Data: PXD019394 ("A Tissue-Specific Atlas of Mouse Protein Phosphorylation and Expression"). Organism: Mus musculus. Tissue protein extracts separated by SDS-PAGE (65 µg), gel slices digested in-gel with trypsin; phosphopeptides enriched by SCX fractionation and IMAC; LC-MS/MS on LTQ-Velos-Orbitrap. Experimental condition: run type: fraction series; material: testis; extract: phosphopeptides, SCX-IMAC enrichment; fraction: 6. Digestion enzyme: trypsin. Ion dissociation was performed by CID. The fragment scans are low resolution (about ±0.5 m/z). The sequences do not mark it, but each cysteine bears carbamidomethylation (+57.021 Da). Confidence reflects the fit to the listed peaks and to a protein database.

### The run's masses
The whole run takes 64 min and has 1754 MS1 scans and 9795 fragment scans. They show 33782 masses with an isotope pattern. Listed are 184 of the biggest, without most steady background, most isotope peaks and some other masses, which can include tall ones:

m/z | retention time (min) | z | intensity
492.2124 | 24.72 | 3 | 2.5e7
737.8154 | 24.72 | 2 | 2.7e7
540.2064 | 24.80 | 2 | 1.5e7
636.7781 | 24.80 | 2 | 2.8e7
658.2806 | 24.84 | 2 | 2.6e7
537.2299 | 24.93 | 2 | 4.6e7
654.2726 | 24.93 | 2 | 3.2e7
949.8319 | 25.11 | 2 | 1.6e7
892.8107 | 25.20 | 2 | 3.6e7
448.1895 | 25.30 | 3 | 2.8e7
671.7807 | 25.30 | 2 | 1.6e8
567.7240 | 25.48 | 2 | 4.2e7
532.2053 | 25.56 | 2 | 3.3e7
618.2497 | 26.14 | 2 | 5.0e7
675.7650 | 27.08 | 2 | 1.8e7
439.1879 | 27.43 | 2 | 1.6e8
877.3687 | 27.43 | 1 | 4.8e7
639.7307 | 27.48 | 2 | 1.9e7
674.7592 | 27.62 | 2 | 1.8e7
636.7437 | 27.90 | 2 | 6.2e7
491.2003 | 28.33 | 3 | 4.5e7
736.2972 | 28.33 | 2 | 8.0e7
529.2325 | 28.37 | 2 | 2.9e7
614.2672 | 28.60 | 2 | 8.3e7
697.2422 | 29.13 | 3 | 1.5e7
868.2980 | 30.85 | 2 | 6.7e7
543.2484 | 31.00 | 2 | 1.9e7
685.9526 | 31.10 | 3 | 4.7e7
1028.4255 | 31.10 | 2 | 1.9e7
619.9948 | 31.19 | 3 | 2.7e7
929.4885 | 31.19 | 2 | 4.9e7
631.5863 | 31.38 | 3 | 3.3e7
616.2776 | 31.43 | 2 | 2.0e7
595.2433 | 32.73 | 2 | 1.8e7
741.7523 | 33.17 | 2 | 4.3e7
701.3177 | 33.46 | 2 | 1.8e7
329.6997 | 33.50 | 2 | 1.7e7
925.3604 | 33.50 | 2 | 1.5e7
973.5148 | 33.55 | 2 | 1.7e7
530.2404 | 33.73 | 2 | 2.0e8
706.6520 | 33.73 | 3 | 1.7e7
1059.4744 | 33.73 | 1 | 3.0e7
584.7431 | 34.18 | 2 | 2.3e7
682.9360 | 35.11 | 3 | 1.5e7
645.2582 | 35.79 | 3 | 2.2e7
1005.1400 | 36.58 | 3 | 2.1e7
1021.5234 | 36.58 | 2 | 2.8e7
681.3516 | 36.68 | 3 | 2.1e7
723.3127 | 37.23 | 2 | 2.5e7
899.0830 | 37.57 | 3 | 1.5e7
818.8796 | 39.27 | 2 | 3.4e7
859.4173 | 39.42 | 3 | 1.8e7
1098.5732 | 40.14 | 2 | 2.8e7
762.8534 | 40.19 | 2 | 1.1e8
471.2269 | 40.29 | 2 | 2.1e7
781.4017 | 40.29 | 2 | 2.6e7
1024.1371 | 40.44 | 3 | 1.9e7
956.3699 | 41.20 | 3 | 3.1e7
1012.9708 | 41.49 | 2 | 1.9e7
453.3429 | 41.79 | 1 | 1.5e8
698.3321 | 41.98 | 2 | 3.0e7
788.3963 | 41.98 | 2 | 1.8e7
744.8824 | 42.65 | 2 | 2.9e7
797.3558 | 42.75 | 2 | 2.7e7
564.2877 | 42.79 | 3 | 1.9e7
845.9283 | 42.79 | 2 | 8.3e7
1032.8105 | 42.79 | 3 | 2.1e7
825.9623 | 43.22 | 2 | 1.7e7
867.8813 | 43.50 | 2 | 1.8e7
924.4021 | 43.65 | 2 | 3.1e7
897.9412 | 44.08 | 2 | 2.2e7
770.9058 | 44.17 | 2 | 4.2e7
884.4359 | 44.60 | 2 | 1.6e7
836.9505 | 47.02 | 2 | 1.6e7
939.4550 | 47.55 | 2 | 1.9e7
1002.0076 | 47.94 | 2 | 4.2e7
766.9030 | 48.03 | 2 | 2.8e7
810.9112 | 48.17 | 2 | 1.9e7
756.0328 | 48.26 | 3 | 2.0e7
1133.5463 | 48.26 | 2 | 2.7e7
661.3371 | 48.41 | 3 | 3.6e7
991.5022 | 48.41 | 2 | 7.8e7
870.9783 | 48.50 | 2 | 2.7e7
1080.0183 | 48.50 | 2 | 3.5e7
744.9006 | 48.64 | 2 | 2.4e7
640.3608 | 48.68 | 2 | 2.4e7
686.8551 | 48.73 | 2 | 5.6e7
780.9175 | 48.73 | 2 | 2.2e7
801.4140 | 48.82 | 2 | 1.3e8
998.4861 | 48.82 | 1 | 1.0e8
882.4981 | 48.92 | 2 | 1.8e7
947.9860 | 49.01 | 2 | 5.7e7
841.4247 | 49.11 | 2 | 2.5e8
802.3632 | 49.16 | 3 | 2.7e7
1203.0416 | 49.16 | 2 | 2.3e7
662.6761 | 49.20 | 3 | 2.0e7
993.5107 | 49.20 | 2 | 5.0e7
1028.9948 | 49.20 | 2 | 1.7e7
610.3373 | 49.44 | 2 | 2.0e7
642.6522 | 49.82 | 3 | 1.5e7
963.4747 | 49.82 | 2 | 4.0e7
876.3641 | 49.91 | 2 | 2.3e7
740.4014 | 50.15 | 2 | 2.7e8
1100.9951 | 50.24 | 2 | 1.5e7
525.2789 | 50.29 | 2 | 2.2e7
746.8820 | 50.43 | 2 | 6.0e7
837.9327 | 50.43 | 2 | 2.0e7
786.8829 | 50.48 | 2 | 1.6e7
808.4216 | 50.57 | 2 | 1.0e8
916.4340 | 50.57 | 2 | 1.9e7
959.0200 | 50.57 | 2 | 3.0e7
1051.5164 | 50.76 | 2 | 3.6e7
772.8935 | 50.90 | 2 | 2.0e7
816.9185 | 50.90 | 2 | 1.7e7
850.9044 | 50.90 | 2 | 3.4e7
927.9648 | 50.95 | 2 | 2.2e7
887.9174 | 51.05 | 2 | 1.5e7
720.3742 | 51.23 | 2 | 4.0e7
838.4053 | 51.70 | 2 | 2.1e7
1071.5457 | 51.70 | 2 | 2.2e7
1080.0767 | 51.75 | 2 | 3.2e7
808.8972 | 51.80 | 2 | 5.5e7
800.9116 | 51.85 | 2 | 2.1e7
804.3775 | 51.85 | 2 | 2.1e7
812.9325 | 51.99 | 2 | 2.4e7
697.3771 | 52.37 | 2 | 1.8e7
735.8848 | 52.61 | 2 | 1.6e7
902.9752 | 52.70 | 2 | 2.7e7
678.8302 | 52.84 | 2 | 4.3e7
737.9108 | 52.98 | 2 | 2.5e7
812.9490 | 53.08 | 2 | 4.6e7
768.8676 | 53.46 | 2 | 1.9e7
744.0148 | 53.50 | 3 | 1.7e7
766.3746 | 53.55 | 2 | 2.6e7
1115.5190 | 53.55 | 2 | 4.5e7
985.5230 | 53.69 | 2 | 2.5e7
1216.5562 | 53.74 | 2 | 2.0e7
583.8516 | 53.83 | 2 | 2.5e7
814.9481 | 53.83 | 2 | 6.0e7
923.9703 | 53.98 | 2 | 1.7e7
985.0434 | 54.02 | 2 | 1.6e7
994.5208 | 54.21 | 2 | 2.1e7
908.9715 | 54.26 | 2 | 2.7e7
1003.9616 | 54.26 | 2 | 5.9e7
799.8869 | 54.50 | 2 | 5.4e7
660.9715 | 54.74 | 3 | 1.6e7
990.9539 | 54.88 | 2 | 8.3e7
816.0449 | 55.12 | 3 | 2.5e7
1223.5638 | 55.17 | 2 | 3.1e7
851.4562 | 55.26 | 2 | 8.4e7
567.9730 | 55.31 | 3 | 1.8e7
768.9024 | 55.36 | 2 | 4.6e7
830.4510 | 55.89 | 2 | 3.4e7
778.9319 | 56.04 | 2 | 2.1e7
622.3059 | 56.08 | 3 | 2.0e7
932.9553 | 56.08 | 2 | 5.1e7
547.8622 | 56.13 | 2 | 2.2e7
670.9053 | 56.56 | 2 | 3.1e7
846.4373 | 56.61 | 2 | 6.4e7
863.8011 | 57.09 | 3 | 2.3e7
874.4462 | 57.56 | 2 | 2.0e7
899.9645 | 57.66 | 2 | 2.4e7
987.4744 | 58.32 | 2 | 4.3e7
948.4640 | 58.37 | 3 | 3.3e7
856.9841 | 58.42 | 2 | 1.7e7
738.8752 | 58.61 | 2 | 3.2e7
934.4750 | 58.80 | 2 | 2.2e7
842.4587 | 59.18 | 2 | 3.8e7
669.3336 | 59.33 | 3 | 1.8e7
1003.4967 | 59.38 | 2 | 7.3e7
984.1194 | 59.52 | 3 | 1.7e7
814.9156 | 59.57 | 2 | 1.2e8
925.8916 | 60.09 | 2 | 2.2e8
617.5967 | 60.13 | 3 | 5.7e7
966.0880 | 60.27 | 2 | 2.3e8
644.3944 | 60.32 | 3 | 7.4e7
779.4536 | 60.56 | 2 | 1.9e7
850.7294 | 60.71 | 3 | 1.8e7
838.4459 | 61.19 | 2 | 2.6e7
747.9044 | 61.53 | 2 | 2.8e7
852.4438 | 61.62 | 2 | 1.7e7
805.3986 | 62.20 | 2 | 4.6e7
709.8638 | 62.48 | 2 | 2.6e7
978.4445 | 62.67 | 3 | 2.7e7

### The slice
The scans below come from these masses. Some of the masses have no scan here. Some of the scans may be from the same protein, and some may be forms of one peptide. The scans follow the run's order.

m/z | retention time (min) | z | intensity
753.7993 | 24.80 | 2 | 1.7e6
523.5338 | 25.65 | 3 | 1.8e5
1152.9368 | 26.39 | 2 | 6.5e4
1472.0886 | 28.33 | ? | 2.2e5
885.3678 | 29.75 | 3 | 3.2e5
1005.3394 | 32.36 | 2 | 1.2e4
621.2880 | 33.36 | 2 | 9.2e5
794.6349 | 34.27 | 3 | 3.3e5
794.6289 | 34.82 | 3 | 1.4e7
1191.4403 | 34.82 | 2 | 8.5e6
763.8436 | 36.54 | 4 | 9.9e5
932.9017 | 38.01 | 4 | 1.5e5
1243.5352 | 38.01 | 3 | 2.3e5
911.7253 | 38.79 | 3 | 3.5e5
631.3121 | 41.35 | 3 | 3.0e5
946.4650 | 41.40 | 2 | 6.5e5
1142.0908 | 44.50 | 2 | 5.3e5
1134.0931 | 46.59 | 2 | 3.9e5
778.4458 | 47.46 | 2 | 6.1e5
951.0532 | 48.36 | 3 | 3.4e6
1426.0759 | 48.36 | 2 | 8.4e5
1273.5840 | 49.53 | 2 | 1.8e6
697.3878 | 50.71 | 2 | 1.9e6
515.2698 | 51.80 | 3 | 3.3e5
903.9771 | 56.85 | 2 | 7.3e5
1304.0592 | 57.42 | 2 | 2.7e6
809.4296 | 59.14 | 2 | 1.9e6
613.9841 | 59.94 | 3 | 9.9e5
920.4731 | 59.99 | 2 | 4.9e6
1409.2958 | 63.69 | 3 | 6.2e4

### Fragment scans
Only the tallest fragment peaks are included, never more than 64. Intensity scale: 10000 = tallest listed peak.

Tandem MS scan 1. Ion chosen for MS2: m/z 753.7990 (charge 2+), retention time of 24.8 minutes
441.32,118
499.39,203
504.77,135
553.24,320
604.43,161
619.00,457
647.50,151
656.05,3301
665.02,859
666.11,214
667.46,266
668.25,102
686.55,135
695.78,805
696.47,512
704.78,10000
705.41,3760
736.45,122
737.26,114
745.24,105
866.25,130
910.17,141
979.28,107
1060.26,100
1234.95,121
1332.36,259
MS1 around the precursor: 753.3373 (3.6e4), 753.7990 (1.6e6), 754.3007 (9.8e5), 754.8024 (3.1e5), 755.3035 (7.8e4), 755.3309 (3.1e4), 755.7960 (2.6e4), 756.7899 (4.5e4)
Peaks accounted for: y4 = 499.39 | y11^2 = 667.46 | b12 = 1332.36 | y10-98^2 = 553.24 | y11-98^2 = 619.00 | b9-98 = 910.17 | prec-98^2 = 704.78
Proposed peptide: TAMGS[Phospho]NQAS[Phospho]PARR, highly likely, 95%; alternatively T[Phospho]AMGSNQAS[Phospho]PARR, less likely, 5%
Localization is not certain.

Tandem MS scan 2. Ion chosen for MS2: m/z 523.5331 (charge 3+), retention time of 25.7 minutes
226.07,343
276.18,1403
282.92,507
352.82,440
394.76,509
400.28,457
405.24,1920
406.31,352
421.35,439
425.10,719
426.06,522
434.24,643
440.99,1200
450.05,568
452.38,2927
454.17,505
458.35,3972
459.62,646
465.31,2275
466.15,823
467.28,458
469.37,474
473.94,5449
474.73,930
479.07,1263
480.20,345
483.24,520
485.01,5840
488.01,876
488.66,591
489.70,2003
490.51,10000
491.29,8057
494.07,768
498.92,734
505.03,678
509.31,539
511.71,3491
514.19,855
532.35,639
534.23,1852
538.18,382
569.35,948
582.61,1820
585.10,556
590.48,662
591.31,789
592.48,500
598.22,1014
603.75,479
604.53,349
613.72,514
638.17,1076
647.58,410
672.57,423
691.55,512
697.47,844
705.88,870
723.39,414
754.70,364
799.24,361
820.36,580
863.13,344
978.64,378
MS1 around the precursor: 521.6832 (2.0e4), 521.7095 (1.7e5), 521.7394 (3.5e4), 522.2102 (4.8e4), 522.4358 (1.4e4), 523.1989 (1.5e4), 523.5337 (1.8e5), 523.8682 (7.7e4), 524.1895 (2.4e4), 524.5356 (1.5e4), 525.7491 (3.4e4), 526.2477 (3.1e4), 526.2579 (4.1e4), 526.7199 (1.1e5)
Peaks accounted for: y2 = 276.18 | y3 = 405.24 | y4 = 534.23 | y5 = 591.31 | y11^2 = 705.88 | b4 = 400.28 | b8^2 = 489.70 | b10^2 = 582.61 | b8-98^2 = 440.99 | b11-98^2 = 598.22 | b11-18^2 = 638.17 | prec-98^3 = 490.51 | y3 13C = 406.31
Proposed peptide: ASKIS[Phospho]S[Phospho]EDGEETR, more likely than not, 70%; alternatively AS[Phospho]KISS[Phospho]EDGEETR, less likely, 20%; alternatively AS[Phospho]KIS[Phospho]SEDGEETR, less likely, 5%
Localization is not certain.

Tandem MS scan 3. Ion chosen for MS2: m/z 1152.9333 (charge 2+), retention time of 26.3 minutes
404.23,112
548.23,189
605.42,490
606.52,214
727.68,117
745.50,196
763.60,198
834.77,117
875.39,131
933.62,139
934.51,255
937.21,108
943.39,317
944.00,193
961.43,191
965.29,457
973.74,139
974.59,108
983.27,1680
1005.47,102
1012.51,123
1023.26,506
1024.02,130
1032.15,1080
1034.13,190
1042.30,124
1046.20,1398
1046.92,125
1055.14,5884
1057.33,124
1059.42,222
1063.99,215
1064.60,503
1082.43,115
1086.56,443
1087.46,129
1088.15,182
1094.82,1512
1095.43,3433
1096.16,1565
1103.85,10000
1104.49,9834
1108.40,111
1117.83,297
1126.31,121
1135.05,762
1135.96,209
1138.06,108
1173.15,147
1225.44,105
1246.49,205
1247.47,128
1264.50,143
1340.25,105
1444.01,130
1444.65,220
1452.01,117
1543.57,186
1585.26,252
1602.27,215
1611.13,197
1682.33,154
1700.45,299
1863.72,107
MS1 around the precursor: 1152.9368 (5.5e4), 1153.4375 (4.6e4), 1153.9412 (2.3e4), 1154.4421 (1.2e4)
Peaks accounted for: y6 = 605.42 | y10 = 1059.42 | y17^2 = 983.27 | y18^2 = 1032.15 | y19^2 = 1096.16 | b8 = 965.29 | b10 = 1246.49 | b14 = 1700.45 | y10-98 = 961.43 | y17-98^2 = 934.51 | b12-98 = 1444.65 | prec-98^2 = 1103.85 | y6 13C = 606.52 | b10 13C = 1247.47
Proposed peptide: LEPTHEEES[Phospho]NS[Phospho]ESASNSAAR, more likely than not, 75%; alternatively LEPTHEEES[Phospho]NSES[Phospho]ASNSAAR, less likely, 10%
Localization is not certain.

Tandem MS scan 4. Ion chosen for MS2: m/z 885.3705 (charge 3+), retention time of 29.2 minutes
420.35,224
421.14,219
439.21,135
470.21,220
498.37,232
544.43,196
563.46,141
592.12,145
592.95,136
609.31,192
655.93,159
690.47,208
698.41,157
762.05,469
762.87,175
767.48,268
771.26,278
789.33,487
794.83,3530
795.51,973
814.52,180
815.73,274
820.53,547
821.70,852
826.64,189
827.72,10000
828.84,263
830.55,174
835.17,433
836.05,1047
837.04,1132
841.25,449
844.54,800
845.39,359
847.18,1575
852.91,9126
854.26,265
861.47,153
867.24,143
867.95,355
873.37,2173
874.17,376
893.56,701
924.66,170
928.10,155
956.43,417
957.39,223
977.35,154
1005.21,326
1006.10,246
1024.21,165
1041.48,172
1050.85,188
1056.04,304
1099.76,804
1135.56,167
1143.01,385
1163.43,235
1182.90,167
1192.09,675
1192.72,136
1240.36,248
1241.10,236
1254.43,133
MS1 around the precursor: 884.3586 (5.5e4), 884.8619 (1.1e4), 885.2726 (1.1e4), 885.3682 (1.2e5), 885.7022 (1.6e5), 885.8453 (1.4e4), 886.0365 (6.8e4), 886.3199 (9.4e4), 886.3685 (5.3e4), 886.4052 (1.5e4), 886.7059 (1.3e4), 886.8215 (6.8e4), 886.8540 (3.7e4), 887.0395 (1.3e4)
Peaks accounted for: y4 = 498.37 | y8^2 = 420.35 | y17^2 = 893.56 | y20^2 = 1056.04 | y21^2 = 1099.76 | y23^2 = 1163.43 | y25^3 = 827.72 | y13-98^2 = 690.47 | y15-98^2 = 767.48 | y16-18^2 = 836.05 | y17-98^2 = 844.54 | y24-98^2 = 1143.01 | b10-98 = 771.26 | y25-98^3 or y24^3 = 794.83 | prec-98^3 = 852.91
Proposed peptide: SSPGGASTGS[Phospho]PGPGS[Phospho]QEDVGGRAPPER, almost certain, 98%

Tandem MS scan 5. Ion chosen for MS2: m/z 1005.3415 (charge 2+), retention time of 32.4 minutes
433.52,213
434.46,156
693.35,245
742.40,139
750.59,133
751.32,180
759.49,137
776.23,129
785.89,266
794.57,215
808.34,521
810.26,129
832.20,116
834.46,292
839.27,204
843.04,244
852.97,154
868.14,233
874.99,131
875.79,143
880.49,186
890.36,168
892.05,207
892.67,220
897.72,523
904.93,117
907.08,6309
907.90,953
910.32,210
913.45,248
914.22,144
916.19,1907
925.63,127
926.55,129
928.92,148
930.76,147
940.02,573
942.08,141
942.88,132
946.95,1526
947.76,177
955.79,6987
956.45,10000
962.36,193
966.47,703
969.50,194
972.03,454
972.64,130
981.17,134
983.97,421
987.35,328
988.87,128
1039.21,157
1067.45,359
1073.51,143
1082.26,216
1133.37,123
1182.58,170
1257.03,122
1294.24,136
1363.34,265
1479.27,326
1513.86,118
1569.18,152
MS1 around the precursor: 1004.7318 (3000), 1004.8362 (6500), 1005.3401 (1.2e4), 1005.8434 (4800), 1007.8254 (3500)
Peaks accounted for: -
Proposed peptide: no peptide assigned

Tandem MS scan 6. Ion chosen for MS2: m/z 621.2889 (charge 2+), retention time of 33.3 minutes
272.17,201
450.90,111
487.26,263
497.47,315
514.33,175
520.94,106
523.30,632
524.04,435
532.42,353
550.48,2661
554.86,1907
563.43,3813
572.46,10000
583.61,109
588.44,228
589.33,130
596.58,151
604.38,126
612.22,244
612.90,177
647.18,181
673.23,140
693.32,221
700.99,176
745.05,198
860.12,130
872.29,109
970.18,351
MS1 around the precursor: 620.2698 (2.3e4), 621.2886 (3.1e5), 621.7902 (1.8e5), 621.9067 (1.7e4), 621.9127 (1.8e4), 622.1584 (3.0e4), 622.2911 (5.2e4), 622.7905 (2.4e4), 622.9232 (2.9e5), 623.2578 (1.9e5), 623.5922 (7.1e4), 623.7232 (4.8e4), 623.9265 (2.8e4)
Peaks accounted for: y2 = 272.17 | y6 = 693.32 | y8^2 = 487.26 | b8 = 970.18 | b4-98 = 450.90 | b6-98 = 647.18 | b8-98 = 872.29 | prec-98^2 = 572.46 | prec-18^2 = 612.22
Proposed peptide: T[Phospho]SLS[Phospho]PVPKPR, about even, 50%; alternatively TS[Phospho]LS[Phospho]PVPKPR, about even, 45%
Localization is not certain.

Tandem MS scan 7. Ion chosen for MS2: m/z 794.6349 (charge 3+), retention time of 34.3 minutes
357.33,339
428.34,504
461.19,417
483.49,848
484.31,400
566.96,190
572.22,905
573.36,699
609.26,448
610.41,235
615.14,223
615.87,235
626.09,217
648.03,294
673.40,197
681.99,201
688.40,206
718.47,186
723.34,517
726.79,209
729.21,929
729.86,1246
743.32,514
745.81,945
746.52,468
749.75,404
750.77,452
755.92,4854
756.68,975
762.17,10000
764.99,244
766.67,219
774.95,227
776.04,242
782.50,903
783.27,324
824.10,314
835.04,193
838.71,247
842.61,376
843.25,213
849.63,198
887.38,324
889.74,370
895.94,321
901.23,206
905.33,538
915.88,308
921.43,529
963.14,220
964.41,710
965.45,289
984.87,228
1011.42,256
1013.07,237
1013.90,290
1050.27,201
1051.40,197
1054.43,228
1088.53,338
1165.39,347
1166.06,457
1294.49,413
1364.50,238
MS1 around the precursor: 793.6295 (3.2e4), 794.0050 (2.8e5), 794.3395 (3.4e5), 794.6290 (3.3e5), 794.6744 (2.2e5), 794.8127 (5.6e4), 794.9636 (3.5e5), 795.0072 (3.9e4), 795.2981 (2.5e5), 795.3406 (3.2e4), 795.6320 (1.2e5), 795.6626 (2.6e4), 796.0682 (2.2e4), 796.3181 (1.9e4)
Peaks accounted for: y3 = 357.33 | y4 = 428.34 | y9 = 921.43 | y10 = 1088.53 | y11^2 = 609.26 | y18^2 = 1011.42 | b11 = 1165.39 | b12 = 1294.49 | y15-98^2 = 774.95 | b19-98^2 = 964.41 | b20-98^2 = 1013.07 | prec-98^3 = 762.17
Proposed peptide: SGSEDEMKDADES[Phospho]PGS[Phospho]GDAPLK, almost certain, 99%

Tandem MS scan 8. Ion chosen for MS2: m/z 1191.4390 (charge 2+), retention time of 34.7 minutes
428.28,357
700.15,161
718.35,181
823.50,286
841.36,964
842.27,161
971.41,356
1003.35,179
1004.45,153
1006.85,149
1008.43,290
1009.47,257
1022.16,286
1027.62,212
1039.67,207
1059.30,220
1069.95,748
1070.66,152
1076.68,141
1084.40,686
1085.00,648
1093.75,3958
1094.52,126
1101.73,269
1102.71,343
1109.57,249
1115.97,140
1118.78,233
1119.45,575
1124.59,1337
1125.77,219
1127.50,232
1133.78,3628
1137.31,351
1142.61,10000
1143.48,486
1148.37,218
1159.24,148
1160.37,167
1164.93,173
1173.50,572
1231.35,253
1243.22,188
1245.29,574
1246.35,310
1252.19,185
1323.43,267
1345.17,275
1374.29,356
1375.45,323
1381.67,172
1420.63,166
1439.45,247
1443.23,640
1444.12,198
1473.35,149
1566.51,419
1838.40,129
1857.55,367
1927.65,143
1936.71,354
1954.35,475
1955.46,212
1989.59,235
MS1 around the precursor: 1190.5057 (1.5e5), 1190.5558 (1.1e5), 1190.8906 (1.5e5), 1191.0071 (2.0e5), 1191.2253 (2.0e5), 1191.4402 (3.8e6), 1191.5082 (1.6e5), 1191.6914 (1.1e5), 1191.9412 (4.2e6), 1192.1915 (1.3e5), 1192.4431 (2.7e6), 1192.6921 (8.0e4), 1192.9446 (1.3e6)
Peaks accounted for: y4 = 428.28 | y9 = 841.36 | y10 = 1008.43 | y11 = 1137.31 | y13 = 1323.43 | y15 = 1566.51 | y18^2 = 971.41 | b9 = 1059.30 | b11 = 1245.29 | b12 = 1374.29 | b18 = 1954.35 | b13-98 = 1443.23 | b19-98 = 1927.65 | prec-98^2 = 1142.61 | y9 13C = 842.27 | b11 13C = 1246.35 | b12 13C = 1375.45 | b13-98 13C = 1444.12 | b18 13C = 1955.46
Proposed peptide: SGS[Phospho]EDEMKDADES[Phospho]PGSGDAPLK, about even, 60%; alternatively S[Phospho]GSEDEMKDADES[Phospho]PGSGDAPLK, less likely, 35%
Localization is not certain.

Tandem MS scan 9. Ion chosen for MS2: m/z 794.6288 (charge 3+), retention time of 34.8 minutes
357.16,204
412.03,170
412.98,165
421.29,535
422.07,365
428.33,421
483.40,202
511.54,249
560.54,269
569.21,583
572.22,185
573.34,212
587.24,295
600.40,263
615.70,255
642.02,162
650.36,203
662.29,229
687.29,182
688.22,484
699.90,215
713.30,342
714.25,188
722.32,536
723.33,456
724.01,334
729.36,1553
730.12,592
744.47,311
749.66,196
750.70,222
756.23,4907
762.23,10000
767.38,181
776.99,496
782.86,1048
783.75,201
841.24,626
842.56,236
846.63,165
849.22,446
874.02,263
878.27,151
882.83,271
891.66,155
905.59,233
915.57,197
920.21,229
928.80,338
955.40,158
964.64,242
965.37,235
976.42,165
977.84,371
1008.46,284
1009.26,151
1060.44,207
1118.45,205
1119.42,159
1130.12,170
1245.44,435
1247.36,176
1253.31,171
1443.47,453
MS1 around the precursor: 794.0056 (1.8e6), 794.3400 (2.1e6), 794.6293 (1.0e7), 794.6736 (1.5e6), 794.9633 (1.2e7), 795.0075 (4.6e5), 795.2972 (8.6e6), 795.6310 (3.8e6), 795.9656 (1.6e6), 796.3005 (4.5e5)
Peaks accounted for: y3 = 357.16 | y4 = 428.33 | y6 = 600.40 | y8 = 744.47 | y9^2 = 421.29 | y10 = 1008.46 | y11^2 = 569.21 | y13^2 = 662.29 | b11 = 1245.44 | b18^2 = 977.84 | b21^2 = 1118.45 | b6-98 = 587.24 | b13-98 = 1443.47 | b13-98^2 = 722.32 | b16-18^2 = 882.83 | b18-98^2 = 928.80 | b19-98^2 = 964.64 | prec-98^3 = 762.23 | y10 13C = 1009.26
Proposed peptide: SGS[Phospho]EDEMKDADES[Phospho]PGSGDAPLK, more likely than not, 75%; alternatively S[Phospho]GSEDEMKDADES[Phospho]PGSGDAPLK, less likely, 25%
Localization is not certain.

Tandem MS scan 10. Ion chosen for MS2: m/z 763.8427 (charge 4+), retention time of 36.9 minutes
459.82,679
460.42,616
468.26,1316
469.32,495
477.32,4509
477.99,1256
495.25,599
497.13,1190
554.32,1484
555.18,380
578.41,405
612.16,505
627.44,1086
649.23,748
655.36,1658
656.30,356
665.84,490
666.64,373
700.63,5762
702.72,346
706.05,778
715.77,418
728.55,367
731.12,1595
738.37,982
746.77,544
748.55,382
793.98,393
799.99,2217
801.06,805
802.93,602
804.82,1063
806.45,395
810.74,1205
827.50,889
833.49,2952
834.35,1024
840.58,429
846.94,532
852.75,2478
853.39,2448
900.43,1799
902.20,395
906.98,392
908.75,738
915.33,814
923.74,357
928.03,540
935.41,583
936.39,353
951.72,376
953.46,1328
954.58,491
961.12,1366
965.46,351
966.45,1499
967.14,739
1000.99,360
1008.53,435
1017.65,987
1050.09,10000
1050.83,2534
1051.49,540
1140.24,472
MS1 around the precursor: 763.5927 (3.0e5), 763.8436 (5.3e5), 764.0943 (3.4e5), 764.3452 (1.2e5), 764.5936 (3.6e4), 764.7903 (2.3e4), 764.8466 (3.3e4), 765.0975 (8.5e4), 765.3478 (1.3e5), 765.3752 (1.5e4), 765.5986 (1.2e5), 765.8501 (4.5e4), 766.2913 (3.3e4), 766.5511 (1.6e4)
Peaks accounted for: -
Proposed peptide: unidentified

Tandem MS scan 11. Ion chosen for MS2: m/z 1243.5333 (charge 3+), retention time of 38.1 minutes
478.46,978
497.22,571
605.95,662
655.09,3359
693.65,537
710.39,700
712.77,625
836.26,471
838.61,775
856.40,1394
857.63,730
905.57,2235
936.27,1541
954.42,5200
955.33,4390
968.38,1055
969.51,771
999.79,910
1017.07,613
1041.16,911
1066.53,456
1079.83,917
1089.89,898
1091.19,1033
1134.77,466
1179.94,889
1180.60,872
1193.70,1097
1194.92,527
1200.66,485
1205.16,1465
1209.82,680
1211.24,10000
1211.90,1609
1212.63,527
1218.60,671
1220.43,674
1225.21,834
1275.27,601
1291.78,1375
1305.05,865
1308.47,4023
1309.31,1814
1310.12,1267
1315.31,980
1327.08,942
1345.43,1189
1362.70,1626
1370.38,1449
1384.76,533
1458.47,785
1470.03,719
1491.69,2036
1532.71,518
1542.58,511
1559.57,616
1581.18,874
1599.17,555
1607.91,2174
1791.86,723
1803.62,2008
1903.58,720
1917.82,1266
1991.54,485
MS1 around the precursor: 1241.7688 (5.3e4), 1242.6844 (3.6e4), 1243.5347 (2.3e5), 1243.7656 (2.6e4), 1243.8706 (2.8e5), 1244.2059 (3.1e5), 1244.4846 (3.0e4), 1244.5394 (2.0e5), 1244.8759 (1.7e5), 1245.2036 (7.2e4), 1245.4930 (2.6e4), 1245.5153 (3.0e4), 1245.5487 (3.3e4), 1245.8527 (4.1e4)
Peaks accounted for: y4 = 478.46 | y8 = 954.42 | y11 = 1308.47 | y20^2 = 1089.89 | y22^2 = 1218.60 | y29^2 = 1607.91 | y33^3 = 1200.66 | b29^2 = 1542.58 | y8-98 = 856.40 | y8-18 = 936.27 | y11-98^2 = 605.95 | y20-98^2 = 1041.16 | b5-18 = 497.22 | b14-18 = 1532.71 | b25-18^2 = 1315.31 | y11^2 or y18-18^3 = 655.09 | y11 13C = 1309.31
Proposed peptide: EGTNLSQESMSEEQPTATASENVPEQPPDS[Phospho]PPHK, highly likely, 90%

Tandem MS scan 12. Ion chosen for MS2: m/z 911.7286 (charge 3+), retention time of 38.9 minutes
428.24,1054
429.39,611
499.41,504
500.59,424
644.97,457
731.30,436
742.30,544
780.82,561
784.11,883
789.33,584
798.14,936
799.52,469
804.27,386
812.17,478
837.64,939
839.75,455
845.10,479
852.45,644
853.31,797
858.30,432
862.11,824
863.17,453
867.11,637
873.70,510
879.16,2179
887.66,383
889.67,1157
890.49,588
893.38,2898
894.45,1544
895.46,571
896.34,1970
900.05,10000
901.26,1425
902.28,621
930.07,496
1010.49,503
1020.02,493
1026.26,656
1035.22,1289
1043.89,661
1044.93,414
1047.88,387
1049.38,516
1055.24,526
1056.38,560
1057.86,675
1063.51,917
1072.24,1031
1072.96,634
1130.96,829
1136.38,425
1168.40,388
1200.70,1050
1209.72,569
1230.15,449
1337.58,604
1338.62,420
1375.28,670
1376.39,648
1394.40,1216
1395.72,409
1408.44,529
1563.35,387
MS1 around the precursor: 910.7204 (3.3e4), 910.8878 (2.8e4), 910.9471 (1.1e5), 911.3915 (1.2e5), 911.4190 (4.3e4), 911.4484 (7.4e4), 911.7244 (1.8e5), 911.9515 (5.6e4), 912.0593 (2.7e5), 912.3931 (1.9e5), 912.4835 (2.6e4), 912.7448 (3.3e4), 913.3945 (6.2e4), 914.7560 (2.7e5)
Peaks accounted for: y5 = 499.41 | b9 = 900.05 | y23-98^2 = 1072.96 | b8-98 = 731.30 | b8-17 = 812.17 | b11-18 = 1056.38 | b17-18^2 = 784.11 | b20-98^2 = 893.38 | prec-98^3 = 879.16
Proposed peptide: MTSGNGNS[Phospho]ASSIAGTAPQNGGT[Phospho]LVPAGR, less likely, 15%; alternatively MTS[Phospho]GNGNSASSIAGTAPQNGGT[Phospho]LVPAGR, less likely, 10%; alternatively MTSGNGNS[Phospho]ASS[Phospho]IAGTAPQNGGTLVPAGR, less likely, 5%; alternatively MT[Phospho]SGNGNSASSIAGTAPQNGGT[Phospho]LVPAGR, less likely, 5%
Localization is not certain.

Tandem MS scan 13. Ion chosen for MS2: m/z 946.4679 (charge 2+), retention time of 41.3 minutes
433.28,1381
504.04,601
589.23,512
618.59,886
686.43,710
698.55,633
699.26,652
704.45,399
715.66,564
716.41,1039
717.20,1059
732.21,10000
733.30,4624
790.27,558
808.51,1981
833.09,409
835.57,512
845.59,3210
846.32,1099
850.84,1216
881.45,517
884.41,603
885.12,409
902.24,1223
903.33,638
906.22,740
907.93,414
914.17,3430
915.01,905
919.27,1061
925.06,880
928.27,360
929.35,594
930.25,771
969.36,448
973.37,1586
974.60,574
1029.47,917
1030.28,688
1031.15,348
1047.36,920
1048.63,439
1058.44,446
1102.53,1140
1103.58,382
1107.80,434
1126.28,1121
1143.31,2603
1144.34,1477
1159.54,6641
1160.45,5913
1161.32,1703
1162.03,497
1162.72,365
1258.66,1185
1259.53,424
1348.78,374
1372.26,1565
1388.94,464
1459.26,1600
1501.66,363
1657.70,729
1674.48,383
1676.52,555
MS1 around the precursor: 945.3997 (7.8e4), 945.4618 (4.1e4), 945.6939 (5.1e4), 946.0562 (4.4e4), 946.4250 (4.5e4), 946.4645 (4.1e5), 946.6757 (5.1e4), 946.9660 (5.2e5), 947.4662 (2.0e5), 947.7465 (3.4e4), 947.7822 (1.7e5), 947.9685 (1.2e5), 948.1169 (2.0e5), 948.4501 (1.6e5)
Peaks accounted for: y4 = 433.28 | y5 = 504.04 | y7 = 732.21 | y8 = 845.59 | y9 = 973.37 | y10 = 1102.53 | y11 = 1159.54 | y12 = 1258.66 | y14 = 1501.66 | y15^2 = 808.51 | b7 = 790.27 | b8 = 919.27 | b9 = 1047.36 | b15 = 1674.48 | b6-17 = 716.41 | b8-17 = 902.24 | b9-18 = 1029.47 | b10-17 = 1143.31 | b15-17 = 1657.70 | b8-17 13C = 903.33 | y10 13C = 1103.58 | b10-17 13C = 1144.34 | y12 13C = 1259.53
Proposed peptide: LYNENVGEQLPMASQAK, almost certain, 99%

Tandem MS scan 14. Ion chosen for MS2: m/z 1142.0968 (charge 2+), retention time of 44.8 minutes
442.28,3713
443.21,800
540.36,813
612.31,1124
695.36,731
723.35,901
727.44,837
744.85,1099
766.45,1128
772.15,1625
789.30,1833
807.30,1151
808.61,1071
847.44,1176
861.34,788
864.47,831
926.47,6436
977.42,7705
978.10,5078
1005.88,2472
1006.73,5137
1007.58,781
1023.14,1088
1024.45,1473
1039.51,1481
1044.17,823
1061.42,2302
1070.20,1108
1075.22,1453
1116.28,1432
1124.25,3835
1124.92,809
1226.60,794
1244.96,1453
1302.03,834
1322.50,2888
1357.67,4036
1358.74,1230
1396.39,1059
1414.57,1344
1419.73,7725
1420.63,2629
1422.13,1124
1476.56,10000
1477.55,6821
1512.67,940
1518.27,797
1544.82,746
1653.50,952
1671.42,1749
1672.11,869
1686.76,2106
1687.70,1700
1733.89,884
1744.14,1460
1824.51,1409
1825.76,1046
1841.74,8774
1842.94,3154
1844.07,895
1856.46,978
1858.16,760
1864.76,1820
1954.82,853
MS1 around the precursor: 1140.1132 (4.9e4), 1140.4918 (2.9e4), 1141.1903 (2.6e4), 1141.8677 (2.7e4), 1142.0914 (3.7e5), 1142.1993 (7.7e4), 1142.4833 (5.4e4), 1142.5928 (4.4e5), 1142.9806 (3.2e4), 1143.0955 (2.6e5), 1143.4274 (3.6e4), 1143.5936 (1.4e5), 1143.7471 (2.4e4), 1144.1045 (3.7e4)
Peaks accounted for: y4 = 442.28 | y6 = 612.31 | y9 = 926.47 | y10 = 1039.51 | y13 = 1322.50 | y14 = 1419.73 | y15 = 1476.56 | y17 = 1686.76 | y18 = 1744.14 | y20^2 = 977.42 | y21^2 = 1005.88 | y22^2 = 1070.20 | b6 = 540.36 | b9 = 807.30 | b10 = 864.47 | b15 = 1357.67 | b16 = 1414.57 | b20 = 1841.74 | b21 = 1954.82 | y7-17 = 723.35 | b9-18 = 789.30 | b10-17 = 847.44 | b14-18 = 1226.60 | y4 13C = 443.21 | b15 13C = 1358.74 | y14 13C = 1420.63 | y15 13C = 1477.55 | y17 13C = 1687.70 | b20 13C = 1842.94
Proposed peptide: GSQGPP[Oxidation]GPIGPP[Oxidation]GLIGEQGIP[Oxidation]GPR, more likely than not, 65%; alternatively GSQGP[Oxidation]PGPIGPP[Oxidation]GLIGEQGIP[Oxidation]GPR, less likely, 5%
Localization is not certain.

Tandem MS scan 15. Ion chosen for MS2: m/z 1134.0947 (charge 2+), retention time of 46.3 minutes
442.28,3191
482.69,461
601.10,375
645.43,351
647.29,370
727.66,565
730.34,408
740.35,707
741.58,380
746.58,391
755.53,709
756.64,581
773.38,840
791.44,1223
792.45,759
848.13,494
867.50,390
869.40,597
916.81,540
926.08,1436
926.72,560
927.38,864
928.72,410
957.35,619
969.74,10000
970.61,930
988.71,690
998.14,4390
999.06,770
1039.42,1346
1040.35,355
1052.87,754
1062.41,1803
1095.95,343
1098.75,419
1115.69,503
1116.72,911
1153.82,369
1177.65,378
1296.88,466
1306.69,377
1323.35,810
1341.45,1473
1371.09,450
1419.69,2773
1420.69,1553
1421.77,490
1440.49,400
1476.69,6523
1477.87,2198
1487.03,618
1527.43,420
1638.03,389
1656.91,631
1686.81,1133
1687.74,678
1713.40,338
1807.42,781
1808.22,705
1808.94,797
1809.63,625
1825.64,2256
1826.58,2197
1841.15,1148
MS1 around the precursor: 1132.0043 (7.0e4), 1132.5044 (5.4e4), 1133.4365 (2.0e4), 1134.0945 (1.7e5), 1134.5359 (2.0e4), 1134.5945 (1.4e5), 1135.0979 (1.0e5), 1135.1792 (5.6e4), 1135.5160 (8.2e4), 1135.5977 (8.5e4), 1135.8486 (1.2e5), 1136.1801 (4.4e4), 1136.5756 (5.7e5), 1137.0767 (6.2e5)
Peaks accounted for: y4 = 442.28 | y7 = 740.35 | y8 = 869.40 | y10 = 1039.42 | y14 = 1419.69 | y15 = 1476.69 | y17 = 1686.81 | y19 = 1841.15 | y20^2 = 969.74 | y21^2 = 998.14 | y22^2 = 1062.41 | b9 = 791.44 | b15 = 1341.45 | b20 = 1825.64 | b9-18 = 773.38 | b11-18 = 927.38 | b20-17 = 1808.94 | b9 13C = 792.45 | y14 13C = 1420.69 | y15 13C = 1477.87 | y17 13C = 1687.74 | b20 13C = 1826.58
Proposed peptide: GSQGPPGPIGPP[Oxidation]GLIGEQGIP[Oxidation]GPR, more likely than not, 65%

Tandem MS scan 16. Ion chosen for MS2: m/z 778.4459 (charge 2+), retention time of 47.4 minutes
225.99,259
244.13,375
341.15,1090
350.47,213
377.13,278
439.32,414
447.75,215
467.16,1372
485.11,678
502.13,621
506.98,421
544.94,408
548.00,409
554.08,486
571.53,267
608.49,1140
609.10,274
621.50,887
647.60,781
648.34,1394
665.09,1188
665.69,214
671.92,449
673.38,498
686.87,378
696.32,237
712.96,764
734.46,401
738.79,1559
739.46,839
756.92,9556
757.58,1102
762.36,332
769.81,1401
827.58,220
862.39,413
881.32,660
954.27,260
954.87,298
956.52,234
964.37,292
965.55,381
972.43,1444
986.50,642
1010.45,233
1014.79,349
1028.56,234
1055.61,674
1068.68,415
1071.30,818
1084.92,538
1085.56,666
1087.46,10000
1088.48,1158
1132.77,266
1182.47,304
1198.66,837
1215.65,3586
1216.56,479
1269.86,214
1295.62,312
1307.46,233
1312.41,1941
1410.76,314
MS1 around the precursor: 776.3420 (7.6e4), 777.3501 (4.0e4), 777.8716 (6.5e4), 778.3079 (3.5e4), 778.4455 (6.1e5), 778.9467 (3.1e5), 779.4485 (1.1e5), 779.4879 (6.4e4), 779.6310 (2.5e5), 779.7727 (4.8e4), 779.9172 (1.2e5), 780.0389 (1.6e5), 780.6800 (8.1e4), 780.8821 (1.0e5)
Peaks accounted for: y3 = 341.15 | b6 = 673.38 | b9 = 956.52 | b10 = 1087.46 | b11 = 1215.65 | b11^2 = 608.49 | y9-17 = 965.55 | b4-18 = 485.11 | b8-18 = 881.32 | b11-17 = 1198.66 | b12 or y12 = 1312.41 | b10 13C = 1088.48 | b11 13C = 1216.56
Proposed peptide: ENMKAVLIGMKPPK, more likely than not, 80%

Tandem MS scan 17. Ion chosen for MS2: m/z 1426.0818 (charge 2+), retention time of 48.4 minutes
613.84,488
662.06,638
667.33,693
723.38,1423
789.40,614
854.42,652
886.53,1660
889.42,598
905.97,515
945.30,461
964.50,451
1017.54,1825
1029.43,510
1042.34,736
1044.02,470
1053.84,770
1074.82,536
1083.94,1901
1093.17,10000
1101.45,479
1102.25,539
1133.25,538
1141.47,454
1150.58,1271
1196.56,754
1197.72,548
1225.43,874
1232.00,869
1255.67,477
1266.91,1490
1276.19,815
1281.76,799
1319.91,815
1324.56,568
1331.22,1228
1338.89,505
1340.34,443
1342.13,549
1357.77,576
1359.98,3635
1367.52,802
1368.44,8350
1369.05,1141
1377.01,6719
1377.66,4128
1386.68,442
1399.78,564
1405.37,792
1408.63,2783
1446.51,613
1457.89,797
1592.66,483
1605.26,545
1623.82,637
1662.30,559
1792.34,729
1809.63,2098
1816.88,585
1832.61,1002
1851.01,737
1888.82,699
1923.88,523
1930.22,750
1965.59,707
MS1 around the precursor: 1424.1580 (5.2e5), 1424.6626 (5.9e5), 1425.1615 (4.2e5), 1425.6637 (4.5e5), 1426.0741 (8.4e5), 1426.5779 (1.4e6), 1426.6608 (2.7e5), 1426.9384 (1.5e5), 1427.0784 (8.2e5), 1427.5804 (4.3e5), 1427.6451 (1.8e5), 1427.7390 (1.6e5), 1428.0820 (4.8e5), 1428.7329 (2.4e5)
Peaks accounted for: y6 = 789.40 | y7 = 886.53 | y8 = 1017.54 | y12 = 1446.51 | y15 = 1809.63 | y18^2 = 1093.17 | y19^2 = 1150.58 | y20^2 = 1232.00 | y23^2 = 1368.44 | b9 = 1042.34 | b11 = 1276.19 | b12 = 1405.37 | b17 = 1965.59 | y18-98^2 = 1044.02 | y18-18^2 = 1083.94 | y19-98^2 = 1101.45 | y22-18^2 = 1331.22 | y23-98^2 = 1319.91 | y21-18^2 or y21-17^2 = 1266.91 | prec-98^2 = 1377.01
Proposed peptide: DGESYDPYDFSEAETQMPQVHT[Phospho]PK, almost certain, 99%

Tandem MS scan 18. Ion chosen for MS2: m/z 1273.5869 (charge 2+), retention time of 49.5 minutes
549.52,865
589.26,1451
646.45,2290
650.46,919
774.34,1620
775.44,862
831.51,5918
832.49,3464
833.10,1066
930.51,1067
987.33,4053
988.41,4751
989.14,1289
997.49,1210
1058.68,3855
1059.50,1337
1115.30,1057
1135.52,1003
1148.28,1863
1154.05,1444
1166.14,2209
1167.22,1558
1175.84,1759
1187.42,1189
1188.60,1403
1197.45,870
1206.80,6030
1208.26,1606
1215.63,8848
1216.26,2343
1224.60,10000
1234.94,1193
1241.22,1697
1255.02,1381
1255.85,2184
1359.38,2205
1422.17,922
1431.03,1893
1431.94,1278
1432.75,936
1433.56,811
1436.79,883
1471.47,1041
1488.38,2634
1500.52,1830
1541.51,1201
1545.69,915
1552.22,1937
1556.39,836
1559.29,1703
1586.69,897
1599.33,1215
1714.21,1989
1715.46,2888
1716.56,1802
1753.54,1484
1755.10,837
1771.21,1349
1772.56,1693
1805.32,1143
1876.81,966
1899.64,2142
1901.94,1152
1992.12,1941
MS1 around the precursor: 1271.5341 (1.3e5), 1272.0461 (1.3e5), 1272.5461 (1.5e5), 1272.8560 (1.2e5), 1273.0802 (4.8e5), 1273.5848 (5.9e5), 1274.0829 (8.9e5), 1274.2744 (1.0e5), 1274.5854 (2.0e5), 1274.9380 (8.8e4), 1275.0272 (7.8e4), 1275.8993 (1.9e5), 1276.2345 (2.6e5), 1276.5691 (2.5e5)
Peaks accounted for: -
Proposed peptide: unassigned

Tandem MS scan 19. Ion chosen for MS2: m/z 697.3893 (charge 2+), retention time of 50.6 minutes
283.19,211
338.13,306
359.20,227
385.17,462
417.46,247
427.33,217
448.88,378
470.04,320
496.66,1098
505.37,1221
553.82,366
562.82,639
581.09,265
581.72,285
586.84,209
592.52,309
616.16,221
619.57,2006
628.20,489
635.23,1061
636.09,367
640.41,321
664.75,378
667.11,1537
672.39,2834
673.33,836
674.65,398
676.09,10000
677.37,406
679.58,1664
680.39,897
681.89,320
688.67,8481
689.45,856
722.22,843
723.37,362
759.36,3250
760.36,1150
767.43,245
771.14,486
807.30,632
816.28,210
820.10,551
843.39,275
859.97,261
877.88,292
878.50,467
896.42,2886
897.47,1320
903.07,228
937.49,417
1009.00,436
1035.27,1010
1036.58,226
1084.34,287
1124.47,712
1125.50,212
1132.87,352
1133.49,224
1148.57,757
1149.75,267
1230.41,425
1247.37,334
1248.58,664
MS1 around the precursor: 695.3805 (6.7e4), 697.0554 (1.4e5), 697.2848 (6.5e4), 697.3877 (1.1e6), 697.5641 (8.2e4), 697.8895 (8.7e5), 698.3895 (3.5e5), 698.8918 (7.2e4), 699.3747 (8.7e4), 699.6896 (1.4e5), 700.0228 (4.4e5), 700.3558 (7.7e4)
Peaks accounted for: -
Proposed peptide: not identified

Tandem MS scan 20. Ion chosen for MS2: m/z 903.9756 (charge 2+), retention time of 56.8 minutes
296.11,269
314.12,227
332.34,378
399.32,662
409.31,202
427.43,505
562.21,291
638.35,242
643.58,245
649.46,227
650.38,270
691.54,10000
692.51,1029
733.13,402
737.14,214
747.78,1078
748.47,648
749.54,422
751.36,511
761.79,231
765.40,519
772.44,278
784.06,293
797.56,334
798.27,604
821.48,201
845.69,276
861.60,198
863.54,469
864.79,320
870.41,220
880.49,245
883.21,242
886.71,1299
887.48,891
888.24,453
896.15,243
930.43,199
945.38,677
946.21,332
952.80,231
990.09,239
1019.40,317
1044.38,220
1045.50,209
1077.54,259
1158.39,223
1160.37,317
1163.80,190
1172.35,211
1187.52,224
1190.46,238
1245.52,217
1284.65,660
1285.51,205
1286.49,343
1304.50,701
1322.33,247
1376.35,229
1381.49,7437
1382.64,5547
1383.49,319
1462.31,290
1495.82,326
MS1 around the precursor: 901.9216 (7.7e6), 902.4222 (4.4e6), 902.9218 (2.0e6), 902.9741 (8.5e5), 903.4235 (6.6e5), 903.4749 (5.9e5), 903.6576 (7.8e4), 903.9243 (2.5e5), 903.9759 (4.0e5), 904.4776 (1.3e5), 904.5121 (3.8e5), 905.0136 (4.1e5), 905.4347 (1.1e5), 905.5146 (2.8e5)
Peaks accounted for: -
Proposed peptide: none found

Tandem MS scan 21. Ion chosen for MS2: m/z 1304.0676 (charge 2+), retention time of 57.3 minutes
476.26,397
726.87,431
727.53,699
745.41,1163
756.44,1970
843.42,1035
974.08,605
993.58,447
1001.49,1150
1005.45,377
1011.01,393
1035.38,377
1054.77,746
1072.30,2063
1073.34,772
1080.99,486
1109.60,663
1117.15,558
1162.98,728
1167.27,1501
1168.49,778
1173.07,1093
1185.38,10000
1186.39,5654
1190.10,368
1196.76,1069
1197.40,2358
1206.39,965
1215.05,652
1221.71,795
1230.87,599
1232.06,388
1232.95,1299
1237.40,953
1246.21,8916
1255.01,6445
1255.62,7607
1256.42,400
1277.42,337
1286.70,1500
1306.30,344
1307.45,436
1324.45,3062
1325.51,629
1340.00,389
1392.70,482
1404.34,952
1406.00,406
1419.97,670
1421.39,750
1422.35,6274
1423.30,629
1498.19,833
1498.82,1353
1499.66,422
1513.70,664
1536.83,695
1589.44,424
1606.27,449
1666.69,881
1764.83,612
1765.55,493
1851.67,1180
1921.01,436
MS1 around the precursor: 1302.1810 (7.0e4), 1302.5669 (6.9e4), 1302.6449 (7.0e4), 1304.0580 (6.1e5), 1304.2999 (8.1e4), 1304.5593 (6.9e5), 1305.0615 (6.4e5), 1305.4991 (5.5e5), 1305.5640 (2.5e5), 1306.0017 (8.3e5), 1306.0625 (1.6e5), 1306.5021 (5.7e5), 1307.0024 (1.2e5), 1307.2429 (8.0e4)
Peaks accounted for: y4 = 476.26 | y7 = 843.42 | y12 = 1422.35 | y16 = 1851.67 | b6 = 756.44 | b8 = 1001.49 | b9 = 1072.30 | b10 = 1185.38 | b13 = 1498.82 | b15 = 1764.83 | y7-98 = 745.41 | y11-18 = 1307.45 | y12-98 = 1324.45 | y12-18 = 1404.34 | y14-17 = 1589.44 | b10-18 = 1167.27 | b15-98 = 1666.69 | prec-98^2 = 1255.01 | b9 13C = 1073.34 | b10 13C = 1186.39 | y12 13C = 1423.30 | b13 13C = 1499.66
Proposed peptide: HNLFEDNMALPSES[Phospho]VS[Phospho]SLTDLK, about even, 55%; alternatively HNLFEDNMALPSES[Phospho]VSS[Phospho]LTDLK, less likely, 25%; alternatively HNLFEDNMALPSES[Phospho]VSSLT[Phospho]DLK, less likely, 10%; alternatively HNLFEDNMALPS[Phospho]ESVS[Phospho]SLTDLK, less likely, 5%
Localization is not certain.

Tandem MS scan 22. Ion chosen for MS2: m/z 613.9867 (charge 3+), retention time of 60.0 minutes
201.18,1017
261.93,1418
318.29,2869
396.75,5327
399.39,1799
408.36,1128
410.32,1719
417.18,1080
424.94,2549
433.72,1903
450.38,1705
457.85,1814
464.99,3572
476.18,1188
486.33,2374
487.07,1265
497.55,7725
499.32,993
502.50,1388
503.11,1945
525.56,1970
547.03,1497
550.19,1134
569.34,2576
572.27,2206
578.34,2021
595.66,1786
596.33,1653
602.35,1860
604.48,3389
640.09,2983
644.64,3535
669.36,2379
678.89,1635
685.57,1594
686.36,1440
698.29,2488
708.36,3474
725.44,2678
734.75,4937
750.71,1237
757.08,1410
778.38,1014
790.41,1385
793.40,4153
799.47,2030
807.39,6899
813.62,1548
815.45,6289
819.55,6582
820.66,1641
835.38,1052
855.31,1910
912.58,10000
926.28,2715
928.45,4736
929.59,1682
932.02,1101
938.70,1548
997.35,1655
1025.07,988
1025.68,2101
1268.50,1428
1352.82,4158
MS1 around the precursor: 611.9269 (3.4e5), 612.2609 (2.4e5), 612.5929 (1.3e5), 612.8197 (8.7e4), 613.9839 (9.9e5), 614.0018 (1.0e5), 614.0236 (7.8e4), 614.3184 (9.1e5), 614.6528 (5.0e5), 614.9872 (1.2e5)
Peaks accounted for: y4 = 572.27 | y6 = 815.45 | y7 = 928.45 | y7^2 = 464.99 | y14^2 = 807.39 | b8 = 799.47 | b9 = 912.58 | b10 = 1025.68 | b13^2 = 708.36 | a5 = 486.33 | y5-17 or b7-17 = 669.36 | y5 or b7 = 686.36 | y7 13C = 929.59
Proposed peptide: LLADTGDLILENFYDK, almost certain, 99%

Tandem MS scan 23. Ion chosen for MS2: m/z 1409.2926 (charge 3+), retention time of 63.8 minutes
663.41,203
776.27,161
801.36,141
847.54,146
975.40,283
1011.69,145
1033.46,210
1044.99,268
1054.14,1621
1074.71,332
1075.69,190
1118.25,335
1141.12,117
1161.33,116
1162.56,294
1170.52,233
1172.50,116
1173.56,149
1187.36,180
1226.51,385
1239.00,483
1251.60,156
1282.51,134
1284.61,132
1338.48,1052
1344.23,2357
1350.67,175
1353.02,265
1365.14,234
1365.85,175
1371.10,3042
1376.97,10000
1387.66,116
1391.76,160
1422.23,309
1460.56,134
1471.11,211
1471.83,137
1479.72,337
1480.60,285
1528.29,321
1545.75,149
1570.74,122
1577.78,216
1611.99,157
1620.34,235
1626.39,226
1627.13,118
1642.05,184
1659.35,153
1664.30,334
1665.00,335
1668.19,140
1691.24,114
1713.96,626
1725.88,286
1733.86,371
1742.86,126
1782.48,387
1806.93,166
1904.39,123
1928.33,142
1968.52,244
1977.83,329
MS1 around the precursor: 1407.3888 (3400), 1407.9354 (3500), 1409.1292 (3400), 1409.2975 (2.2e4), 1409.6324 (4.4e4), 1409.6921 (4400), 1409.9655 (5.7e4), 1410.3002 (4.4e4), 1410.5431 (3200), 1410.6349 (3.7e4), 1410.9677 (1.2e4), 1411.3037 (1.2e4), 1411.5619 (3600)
Peaks accounted for: y6 = 663.41 | y9 = 975.40 | y10 = 1074.71 | y19^2 = 1054.14 | y22^2 = 1226.51 | y26^2 = 1479.72 | b23^2 = 1239.00 | b30^2 = 1626.39 | b32^2 = 1725.88 | b33^2 = 1782.48 | y19-18^2 = 1044.99 | y24-18^2 = 1338.48 | y31-98^2 = 1664.30 | b38-98^2 = 1977.83 | prec-98^3 = 1376.97 | y10 13C = 1075.69
Proposed peptide: AASEQQADAS[Phospho]GGDS[Phospho]PKDESKPPYSYAQLIVQAISSAQDR, about even, 55%; alternatively AASEQQADAS[Phospho]GGDSPKDES[Phospho]KPPYSYAQLIVQAISSAQDR, less likely, 15%; alternatively AAS[Phospho]EQQADASGGDS[Phospho]PKDESKPPYSYAQLIVQAISSAQDR, less likely, 10%
Localization is not certain.

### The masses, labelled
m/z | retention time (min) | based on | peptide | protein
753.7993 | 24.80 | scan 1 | TAMGS[Phospho]NQAS[Phospho]PARR (site uncertain) | Niban1
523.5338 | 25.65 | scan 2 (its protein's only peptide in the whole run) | ASKIS[Phospho]S[Phospho]EDGEETR (site uncertain) | Dennd1b (rests on one peptide)
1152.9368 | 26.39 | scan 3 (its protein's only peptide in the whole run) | LEPTHEEES[Phospho]NS[Phospho]ESASNSAAR (site uncertain) | Ttf1 (rests on one peptide)
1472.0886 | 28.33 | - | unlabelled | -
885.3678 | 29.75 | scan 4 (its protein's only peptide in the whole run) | SSPGGASTGS[Phospho]PGPGS[Phospho]QEDVGGRAPPER | Mtcl1 (rests on one peptide)
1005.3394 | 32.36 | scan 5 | unlabelled | -
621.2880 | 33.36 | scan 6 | T[Phospho]SLS[Phospho]PVPKPR (site uncertain) | Grip1
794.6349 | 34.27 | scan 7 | SGSEDEMKDADES[Phospho]PGS[Phospho]GDAPLK | Clgn
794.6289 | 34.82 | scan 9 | SGS[Phospho]EDEMKDADES[Phospho]PGSGDAPLK (site uncertain) | Clgn
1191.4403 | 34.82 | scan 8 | SGS[Phospho]EDEMKDADES[Phospho]PGSGDAPLK (site uncertain) | Clgn
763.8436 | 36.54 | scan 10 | unlabelled | -
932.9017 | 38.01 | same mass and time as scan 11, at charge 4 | EGTNLSQESMSEEQPTATASENVPEQPPDS[Phospho]PPHK | Pwwp3b
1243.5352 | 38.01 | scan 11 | EGTNLSQESMSEEQPTATASENVPEQPPDS[Phospho]PPHK | Pwwp3b
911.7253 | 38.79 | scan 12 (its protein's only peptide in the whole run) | MTSGNGNS[Phospho]ASSIAGTAPQNGGT[Phospho]LVPAGR (only a guess) | Phc2, if the peptide is right (rests on one peptide)
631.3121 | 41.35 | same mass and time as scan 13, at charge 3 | LYNENVGEQLPMASQAK | Pwwp3b
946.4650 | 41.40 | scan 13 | LYNENVGEQLPMASQAK | Pwwp3b
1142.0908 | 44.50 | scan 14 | GSQGPP[Oxidation]GPIGPP[Oxidation]GLIGEQGIP[Oxidation]GPR (uncertain) | Col6a3, if the peptide is right
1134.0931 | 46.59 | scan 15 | GSQGPPGPIGPP[Oxidation]GLIGEQGIP[Oxidation]GPR (uncertain) | Col6a3, if the peptide is right
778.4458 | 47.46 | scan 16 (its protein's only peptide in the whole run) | ENMKAVLIGMKPPK (uncertain) | Larp6, if the peptide is right (rests on one peptide)
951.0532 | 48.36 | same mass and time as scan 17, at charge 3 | DGESYDPYDFSEAETQMPQVHT[Phospho]PK | Mcm3
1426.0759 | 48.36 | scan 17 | DGESYDPYDFSEAETQMPQVHT[Phospho]PK | Mcm3
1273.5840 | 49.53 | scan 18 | unlabelled | -
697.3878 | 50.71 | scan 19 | unlabelled | -
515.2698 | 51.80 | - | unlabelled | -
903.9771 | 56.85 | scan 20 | unlabelled | -
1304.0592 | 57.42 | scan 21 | HNLFEDNMALPSES[Phospho]VS[Phospho]SLTDLK (site uncertain) | Niban1
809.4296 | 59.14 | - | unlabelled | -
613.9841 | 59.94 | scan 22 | LLADTGDLILENFYDK | Clgn
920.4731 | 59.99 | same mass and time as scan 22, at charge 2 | LLADTGDLILENFYDK | Clgn
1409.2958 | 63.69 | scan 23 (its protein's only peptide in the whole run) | AASEQQADAS[Phospho]GGDS[Phospho]PKDESKPPYSYAQLIVQAISSAQDR (uncertain) | Foxk1, if the peptide is right (rests on one peptide)

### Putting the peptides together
- Scans 1 and 21: 2 peptides of Protein Niban 1 (Niban1, Q3UW53). These scans cover residues 565-599 of its 926 residues.
- Scans 7, 8, 9 and 22: 2 peptides of Calmegin (Clgn, P52194). These scans cover residues 158-173 and 580-601 of its 611 residues.
- Scans 11 and 13: 2 peptides of PWWP domain-containing DNA repair factor 3B (Pwwp3b, Q4VA55). These scans cover residues 99-132 and 502-518 of its 681 residues.